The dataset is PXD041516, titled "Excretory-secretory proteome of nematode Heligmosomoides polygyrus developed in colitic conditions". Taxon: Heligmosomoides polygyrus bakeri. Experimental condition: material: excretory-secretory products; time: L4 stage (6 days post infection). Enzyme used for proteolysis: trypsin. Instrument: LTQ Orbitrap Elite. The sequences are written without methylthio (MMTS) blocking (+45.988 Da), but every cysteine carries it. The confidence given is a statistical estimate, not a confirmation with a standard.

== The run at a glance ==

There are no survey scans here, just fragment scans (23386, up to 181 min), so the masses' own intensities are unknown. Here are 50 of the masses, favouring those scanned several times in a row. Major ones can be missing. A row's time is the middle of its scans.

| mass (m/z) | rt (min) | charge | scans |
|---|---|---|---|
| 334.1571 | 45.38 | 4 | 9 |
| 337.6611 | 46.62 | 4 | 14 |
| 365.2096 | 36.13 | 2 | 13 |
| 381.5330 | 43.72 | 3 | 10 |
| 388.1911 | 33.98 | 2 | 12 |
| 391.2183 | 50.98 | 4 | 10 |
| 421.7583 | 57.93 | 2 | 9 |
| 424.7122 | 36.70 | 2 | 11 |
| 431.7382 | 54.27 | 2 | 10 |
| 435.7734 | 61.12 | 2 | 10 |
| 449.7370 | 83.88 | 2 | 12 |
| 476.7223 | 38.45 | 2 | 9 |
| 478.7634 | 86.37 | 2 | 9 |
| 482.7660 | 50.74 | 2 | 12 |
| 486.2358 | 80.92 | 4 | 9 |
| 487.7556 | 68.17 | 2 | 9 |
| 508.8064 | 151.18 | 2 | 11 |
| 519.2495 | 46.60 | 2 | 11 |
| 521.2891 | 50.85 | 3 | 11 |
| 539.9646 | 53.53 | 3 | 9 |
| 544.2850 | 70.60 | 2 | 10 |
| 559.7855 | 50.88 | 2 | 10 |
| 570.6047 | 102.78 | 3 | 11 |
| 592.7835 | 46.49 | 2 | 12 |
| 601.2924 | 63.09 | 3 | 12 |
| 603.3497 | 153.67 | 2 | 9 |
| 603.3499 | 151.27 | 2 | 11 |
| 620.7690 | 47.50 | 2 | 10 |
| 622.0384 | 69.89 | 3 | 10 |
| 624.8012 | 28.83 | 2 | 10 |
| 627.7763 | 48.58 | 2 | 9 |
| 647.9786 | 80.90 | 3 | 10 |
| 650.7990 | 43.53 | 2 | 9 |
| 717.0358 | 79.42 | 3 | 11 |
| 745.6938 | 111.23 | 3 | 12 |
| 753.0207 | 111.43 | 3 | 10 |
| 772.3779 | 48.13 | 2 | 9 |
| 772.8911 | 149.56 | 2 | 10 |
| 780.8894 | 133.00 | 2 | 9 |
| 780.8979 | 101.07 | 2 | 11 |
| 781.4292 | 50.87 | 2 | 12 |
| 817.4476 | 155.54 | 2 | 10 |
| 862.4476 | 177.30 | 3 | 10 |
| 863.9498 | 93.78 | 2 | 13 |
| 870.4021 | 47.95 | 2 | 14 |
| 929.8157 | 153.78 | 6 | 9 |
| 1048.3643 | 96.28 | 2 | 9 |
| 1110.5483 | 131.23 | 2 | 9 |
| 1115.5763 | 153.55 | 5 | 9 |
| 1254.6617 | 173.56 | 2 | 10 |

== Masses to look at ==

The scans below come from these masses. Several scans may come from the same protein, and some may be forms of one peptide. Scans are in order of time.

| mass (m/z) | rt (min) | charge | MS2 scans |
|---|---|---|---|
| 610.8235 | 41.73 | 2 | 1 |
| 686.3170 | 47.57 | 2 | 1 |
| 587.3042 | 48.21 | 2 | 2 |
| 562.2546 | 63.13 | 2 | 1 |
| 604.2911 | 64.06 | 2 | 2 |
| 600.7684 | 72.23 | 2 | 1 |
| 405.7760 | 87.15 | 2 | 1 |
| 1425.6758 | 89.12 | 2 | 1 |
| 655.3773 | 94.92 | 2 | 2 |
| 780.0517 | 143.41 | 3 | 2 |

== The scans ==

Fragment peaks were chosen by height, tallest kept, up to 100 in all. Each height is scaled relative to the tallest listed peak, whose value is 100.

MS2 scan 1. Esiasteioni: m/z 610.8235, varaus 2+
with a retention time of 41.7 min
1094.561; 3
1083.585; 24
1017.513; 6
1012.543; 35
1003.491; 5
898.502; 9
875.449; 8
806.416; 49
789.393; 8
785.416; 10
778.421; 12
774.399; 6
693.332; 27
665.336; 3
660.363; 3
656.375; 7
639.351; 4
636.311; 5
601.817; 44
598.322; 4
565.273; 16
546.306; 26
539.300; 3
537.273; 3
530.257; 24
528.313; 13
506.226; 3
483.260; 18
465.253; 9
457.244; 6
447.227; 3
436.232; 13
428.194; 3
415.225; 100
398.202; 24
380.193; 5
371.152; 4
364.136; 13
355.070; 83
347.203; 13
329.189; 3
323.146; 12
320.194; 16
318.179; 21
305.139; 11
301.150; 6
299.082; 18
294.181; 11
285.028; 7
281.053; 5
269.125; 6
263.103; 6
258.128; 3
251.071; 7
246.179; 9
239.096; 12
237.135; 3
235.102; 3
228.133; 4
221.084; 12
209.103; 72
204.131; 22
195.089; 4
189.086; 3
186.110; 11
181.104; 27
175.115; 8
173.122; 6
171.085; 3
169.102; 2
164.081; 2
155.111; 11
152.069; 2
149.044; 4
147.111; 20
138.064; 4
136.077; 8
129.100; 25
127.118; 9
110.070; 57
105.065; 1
Likeliest peptide: HANLEQLPNGK (confidence 99%)
Marked peaks: 110.070 [immonium H] | 147.111 [y1] | 204.131 [y2] | 209.103 [b2] | 228.133 [int. NL] | 269.125 [int. PNG] | 301.150 [y3-NH3] | 305.139 [b3-H2O] | 318.179 [y3] | 323.146 [b3] | 398.202 [y4-NH3] | 415.225 [y4] | 436.232 [b4] | 528.313 [y5] | 565.273 [b5] | 601.817 [precursor-H2O++] | 639.351 [y6-NH3] | 656.375 [y6] | 665.336 [a6] | 693.332 [b6] | 778.421 [a7] | 785.416 [y7] | 789.393 [b7-NH3] | 806.416 [b7] | 898.502 [y8] | 1012.543 [y9] | 1017.513 [b9] | 1083.585 [y10]

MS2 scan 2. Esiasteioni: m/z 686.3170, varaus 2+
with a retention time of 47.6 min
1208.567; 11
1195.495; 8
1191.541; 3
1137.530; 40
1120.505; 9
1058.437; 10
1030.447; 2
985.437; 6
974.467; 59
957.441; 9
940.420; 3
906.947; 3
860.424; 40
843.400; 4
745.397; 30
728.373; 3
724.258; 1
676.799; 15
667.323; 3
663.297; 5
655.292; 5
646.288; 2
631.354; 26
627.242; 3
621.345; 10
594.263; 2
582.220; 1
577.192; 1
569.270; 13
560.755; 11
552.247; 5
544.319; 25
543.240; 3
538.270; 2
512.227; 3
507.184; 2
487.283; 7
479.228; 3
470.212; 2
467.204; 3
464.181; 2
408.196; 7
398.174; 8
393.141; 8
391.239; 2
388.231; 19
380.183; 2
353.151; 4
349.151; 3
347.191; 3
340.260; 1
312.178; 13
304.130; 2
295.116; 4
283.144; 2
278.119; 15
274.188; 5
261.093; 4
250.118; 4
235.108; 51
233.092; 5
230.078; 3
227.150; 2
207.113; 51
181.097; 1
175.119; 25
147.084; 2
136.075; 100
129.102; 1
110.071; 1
Likeliest peptide: YAYNDNSGVNVR (confidence 99%)
Marked peaks: 136.075 [immonium Y] | 175.119 [y1] | 207.113 [a2] | 230.078 [int. ND] | 235.108 [b2] | 274.188 [y2] | 349.151 [int. AYN] | 388.231 [y3] | 393.141 [int. YND] | 398.174 [b3] | 464.181 [int. AYND] | 479.228 [y9-NH3++] | 507.184 [int. YNDN] | 544.319 [y5] | 560.755 [y10-NH3++] | 569.270 [y10++] | 627.242 [b5] | 631.354 [y6] | 724.258 [b6-NH3] | 728.373 [y7-NH3] | 745.397 [y7] | 843.400 [y8-NH3] | 860.424 [y8] | 957.441 [y9-NH3] | 974.467 [y9] | 1120.505 [y10-NH3] | 1137.530 [y10] | 1191.541 [y11-NH3] | 1208.567 [y11]

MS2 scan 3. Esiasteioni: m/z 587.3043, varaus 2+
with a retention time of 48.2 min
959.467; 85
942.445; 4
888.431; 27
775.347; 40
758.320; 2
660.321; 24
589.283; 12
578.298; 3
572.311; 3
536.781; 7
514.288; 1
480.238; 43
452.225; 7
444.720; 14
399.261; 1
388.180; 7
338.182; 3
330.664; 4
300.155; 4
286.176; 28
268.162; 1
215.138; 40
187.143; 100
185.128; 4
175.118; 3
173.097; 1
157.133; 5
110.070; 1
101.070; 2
Likeliest peptide: TIALDAHNYR (confidence 99%)
Marked peaks: 110.070 [immonium H] | 157.133 [int. IA-CO] | 175.118 [y1] | 185.128 [int. IA] | 187.143 [a2] | 215.138 [b2] | 268.162 [b3-H2O] | 286.176 [b3] | 300.155 [int. ALD] | 330.664 [y5++] | 338.182 [y2] | 388.180 [y6++] | 399.261 [b4] | 444.720 [y7++] | 452.225 [y3] | 480.238 [y8++] | 514.288 [b5] | 536.781 [y9++] | 578.298 [precursor-H2O++] | 589.283 [y4] | 660.321 [y5] | 758.320 [y6-NH3] | 775.347 [y6] | 888.431 [y7] | 942.445 [y8-NH3] | 959.467 [y8]

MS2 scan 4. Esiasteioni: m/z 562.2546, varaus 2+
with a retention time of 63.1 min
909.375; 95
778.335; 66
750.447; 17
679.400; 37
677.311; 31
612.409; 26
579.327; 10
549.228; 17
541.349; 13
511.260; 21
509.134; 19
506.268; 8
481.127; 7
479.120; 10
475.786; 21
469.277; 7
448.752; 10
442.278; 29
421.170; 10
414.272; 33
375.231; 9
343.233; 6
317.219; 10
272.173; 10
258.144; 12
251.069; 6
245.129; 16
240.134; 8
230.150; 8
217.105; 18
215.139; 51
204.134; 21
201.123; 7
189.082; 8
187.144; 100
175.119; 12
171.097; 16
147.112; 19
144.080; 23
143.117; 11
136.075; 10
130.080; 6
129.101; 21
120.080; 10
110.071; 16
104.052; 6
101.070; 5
Likeliest peptide: TLMTQQCPR (confidence 99%)
Marked peaks: 101.070 [immonium Q] | 104.052 [immonium M] | 175.119 [y1] | 187.144 [a2] | 215.139 [b2] | 272.173 [y2] | 421.170 [y3] | 549.228 [y4] | 778.335 [y6] | 909.375 [y7]

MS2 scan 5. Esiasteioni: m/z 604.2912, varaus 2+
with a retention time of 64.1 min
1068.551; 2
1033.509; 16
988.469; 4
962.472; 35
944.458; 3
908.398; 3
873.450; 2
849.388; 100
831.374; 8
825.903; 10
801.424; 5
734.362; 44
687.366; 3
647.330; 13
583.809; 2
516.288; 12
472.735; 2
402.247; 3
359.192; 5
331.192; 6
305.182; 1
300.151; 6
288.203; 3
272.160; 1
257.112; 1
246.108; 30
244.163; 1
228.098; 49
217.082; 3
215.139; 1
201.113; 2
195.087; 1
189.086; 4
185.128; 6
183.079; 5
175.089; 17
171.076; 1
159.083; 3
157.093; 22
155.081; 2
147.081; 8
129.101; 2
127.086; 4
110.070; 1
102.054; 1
Likeliest peptide: SSALDSMNNIR (confidence 99%)
Marked peaks: 185.128 [int. AL] | 228.098 [b3-H2O] | 246.108 [b3] | 272.160 [int. SAL] | 288.203 [y2] | 359.192 [b4] | 402.247 [y3] | 472.735 [y8-H2O++] | 516.288 [y4] | 647.330 [y5] | 734.362 [y6] | 831.374 [y7-H2O] | 849.388 [y7] | 944.458 [y8-H2O] | 962.472 [y8] | 1033.509 [y9]

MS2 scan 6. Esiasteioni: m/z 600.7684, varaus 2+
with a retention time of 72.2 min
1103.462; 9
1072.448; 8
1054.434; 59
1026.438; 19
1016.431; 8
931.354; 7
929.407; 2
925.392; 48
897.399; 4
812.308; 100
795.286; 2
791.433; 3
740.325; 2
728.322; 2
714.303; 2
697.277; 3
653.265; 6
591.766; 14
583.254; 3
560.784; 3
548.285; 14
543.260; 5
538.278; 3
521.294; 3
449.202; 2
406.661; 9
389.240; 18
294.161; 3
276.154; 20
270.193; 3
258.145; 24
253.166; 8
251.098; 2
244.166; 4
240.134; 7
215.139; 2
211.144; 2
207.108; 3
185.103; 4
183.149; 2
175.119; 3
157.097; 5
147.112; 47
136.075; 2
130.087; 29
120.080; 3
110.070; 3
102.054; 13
Likeliest peptide: LRYDCDLEK (confidence 90%)
Marked peaks: 102.054 [immonium E] | 130.087 [y1-NH3] | 136.075 [immonium Y] | 147.112 [y1] | 253.166 [b2-NH3] | 258.145 [y2-H2O] | 270.193 [b2] | 276.154 [y2] | 389.240 [y3] | 406.661 [b6++] | 548.285 [b4] | 591.766 [precursor-H2O++] | 653.265 [y5] | 697.277 [b5] | 795.286 [b6-NH3] | 812.308 [b6] | 897.399 [a7] | 925.392 [b7] | 931.354 [y7] | 1026.438 [a8] | 1054.434 [b8]

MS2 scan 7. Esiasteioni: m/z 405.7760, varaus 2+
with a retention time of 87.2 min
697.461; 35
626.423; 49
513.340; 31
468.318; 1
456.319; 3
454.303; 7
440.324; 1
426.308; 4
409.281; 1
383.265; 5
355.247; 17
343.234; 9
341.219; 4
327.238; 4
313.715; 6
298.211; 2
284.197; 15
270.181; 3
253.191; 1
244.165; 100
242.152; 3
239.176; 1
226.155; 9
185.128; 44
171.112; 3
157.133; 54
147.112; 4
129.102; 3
Likeliest peptide: LALGLVPK (confidence 99%)
Marked peaks: 129.102 [y1-H2O] | 147.112 [y1] | 157.133 [a2] | 171.112 [int. LG] | 185.128 [b2] | 226.155 [y2-H2O] | 242.152 [int. ALG] | 244.165 [y2] | 270.181 [int. GLV] | 284.197 [int. LGL] | 298.211 [b3] | 313.715 [y6++] | 343.234 [y3] | 383.265 [int. LGLV] | 440.324 [a5] | 456.319 [y4] | 468.318 [b5] | 513.340 [y5] | 626.423 [y6] | 697.461 [y7]

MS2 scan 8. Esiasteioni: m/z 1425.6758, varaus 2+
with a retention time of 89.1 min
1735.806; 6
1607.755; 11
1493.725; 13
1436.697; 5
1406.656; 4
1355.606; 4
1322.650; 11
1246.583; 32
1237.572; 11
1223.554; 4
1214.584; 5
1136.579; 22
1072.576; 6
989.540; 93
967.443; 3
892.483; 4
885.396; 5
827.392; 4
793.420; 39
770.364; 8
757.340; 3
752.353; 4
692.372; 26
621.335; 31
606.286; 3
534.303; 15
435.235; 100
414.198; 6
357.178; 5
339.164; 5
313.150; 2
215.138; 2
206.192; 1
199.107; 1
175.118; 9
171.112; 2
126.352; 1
Likeliest peptide: ELNPTSQGGTQQNGNWM(ox)PVTASVPYR picked at isotope +2 (confidence 99%)
Marked peaks: 171.112 [int. PT-CO] | 175.118 [y1] | 199.107 [int. PT] | 215.138 [a2] | 313.150 [int. NPT] | 339.164 [b3-H2O] | 357.178 [b3] | 414.198 [int. PTSQ] | 435.235 [y3] | 534.303 [y4] | 621.335 [y5] | 692.372 [y6] | 752.353 [b7-H2O] | 770.364 [b7] | 793.420 [y7] | 827.392 [b8] | 892.483 [y8] | 967.443 [b10-H2O] | 989.540 [y9] | 1072.576 [y10-CH4SO] | 1136.579 [y10] | 1214.584 [y23-CH4SO++] | 1223.554 [b12-H2O] | 1237.572 [y23-H2O++] | 1246.583 [y23++] | 1322.650 [y11] | 1355.606 [b13] | 1436.697 [y12] | 1493.725 [y13] | 1607.755 [y14] | 1735.806 [y15]

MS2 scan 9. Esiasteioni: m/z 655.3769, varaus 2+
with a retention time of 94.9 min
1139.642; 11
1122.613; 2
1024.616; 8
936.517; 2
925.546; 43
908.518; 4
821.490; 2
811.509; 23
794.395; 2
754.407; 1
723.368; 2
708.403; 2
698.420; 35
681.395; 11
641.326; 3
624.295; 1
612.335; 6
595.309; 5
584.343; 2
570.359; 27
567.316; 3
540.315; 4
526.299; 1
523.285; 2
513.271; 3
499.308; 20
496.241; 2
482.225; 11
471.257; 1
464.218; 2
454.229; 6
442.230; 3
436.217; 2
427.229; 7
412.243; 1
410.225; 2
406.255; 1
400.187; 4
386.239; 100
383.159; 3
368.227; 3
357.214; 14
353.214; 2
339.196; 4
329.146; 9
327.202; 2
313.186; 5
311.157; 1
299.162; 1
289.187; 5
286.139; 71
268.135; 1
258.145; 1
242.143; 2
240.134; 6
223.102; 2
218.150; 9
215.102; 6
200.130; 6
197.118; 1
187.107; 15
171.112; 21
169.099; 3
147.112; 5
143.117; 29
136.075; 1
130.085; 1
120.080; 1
Likeliest peptide: GLDVNLQALPAAK (confidence 99%)
Marked peaks: 130.085 [y1-NH3] | 143.117 [a2] | 147.112 [y1] | 171.112 [b2] | 187.107 [int. DV-CO] | 215.102 [int. DV] | 218.150 [y2] | 240.134 [int. PAA] | 258.145 [a3] | 286.139 [b3] | 289.187 [y3] | 313.186 [int. LQA] | 327.202 [int. VNL] | 329.146 [int. DVN] | 368.227 [y4-H2O] | 386.239 [y4] | 406.255 [y8++] | 427.229 [int. NLQA] | 442.230 [int. LDVN] | 482.225 [b5-NH3] | 570.359 [y6] | 584.343 [a6] | 595.309 [b6-NH3] | 612.335 [b6] | 681.395 [y7-NH3] | 698.420 [y7] | 723.368 [b7-NH3] | 811.509 [y8] | 908.518 [y9-NH3] | 925.546 [y9] | 1024.616 [y10] | 1122.613 [y11-NH3] | 1139.642 [y11]

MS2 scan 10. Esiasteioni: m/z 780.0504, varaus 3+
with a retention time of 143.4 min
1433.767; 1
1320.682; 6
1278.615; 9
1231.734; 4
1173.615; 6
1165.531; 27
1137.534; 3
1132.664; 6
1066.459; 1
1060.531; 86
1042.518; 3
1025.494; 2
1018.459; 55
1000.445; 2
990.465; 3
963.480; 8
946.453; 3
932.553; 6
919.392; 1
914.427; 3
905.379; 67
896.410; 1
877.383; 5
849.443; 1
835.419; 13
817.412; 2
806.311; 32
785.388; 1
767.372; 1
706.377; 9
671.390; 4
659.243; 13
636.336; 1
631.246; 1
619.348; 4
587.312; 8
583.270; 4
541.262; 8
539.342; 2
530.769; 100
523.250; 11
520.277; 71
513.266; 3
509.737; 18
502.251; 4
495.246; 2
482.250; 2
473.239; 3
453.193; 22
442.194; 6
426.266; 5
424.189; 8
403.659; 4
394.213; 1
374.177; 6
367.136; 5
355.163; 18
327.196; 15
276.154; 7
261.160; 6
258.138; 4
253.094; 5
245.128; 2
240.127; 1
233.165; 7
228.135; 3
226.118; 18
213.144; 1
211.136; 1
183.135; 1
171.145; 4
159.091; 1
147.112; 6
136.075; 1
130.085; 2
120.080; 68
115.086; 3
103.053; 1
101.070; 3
Likeliest peptide: DHNYEFVIFLPQESVPFEK (confidence 99%)
Marked peaks: 101.070 [immonium Q] | 120.080 [immonium F] | 130.085 [y1-NH3] | 136.075 [immonium Y] | 147.112 [y1] | 226.118 [int. PQ] | 233.165 [int. IF-CO] | 245.128 [int. PF] | 253.094 [b2] | 261.160 [int. IF] | 276.154 [y2] | 355.163 [int. PQE] | 367.136 [b3] | 403.659 [b6++] | 442.194 [int. PQES] | 453.193 [b7++] | 473.239 [y8-H2O++] | 509.737 [b8++] | 520.277 [y4] | 530.769 [y9++] | 541.262 [int. PQESV] | 583.270 [b9++] | 587.312 [y10++] | 619.348 [y5] | 631.246 [a5] | 659.243 [b5] | 706.377 [y6] | 806.311 [b6] | 817.412 [y7-H2O] | 835.419 [y7] | 877.383 [a7] | 905.379 [b7] | 946.453 [y8-NH3] | 963.480 [y8] | 990.465 [a8] | 1000.445 [b8-H2O] | 1018.459 [b8] | 1042.518 [y9-H2O] | 1060.531 [y9] | 1137.534 [a9] | 1165.531 [b9] | 1173.615 [y10] | 1278.615 [b10] | 1320.682 [y11] | 1433.767 [y12]

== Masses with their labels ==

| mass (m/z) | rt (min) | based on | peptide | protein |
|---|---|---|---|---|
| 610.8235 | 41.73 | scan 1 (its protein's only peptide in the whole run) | HANLEQLPNGK | Ubiquitin carboxyl-terminal hydrolase (A0A183FSW5) (rests on one peptide) |
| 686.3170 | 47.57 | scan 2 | YAYNDNSGVNVR | SERPIN domain-containing protein (A0A183G711) |
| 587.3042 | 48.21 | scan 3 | TIALDAHNYR | Venom allergen/ancylostoma secreted protein-like 12 (G4XWY0) |
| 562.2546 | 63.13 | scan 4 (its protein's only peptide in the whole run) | TLMTQQCPR | ShKT domain-containing protein (A0A183GLI6) (rests on one peptide) |
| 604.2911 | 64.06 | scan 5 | SSALDSMNNIR | Venom allergen/ancylostoma secreted protein-like 12 (G4XWY0) |
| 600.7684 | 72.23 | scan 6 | LRYDCDLEK | Venom allergen/ancylostoma secreted protein-like 12 (G4XWY0) |
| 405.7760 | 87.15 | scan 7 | LALGLVPK | Venom allergen/ancylostoma secreted protein-like 12 (G4XWY0) |
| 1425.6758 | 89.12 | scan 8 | ELNPTSQGGTQQNGNWM(ox)PVTASVPYR picked at isotope +2 | Venom allergen/ancylostoma secreted protein-like 12 (G4XWY0) |
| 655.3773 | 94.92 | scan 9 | GLDVNLQALPAAK | Venom allergen/ancylostoma secreted protein-like 12 (G4XWY0) |
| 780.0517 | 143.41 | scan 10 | DHNYEFVIFLPQESVPFEK | SERPIN domain-containing protein (A0A183G711) |

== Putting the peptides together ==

- Scans 2 and 10: 2 peptides of SERPIN domain-containing protein (HPBE_LOCUS17529, A0A183G711). These scans cover residues 24-42 and 58-69 of its 139 residues.
- Scans 3, 5, 6, 7, 8 and 9: 6 peptides of Venom allergen/ancylostoma secreted protein-like 12 (G4XWY0). These scans cover residues 42-52, 60-72, 268-277, 281-288, 303-311 and 324-349 of its 453 residues.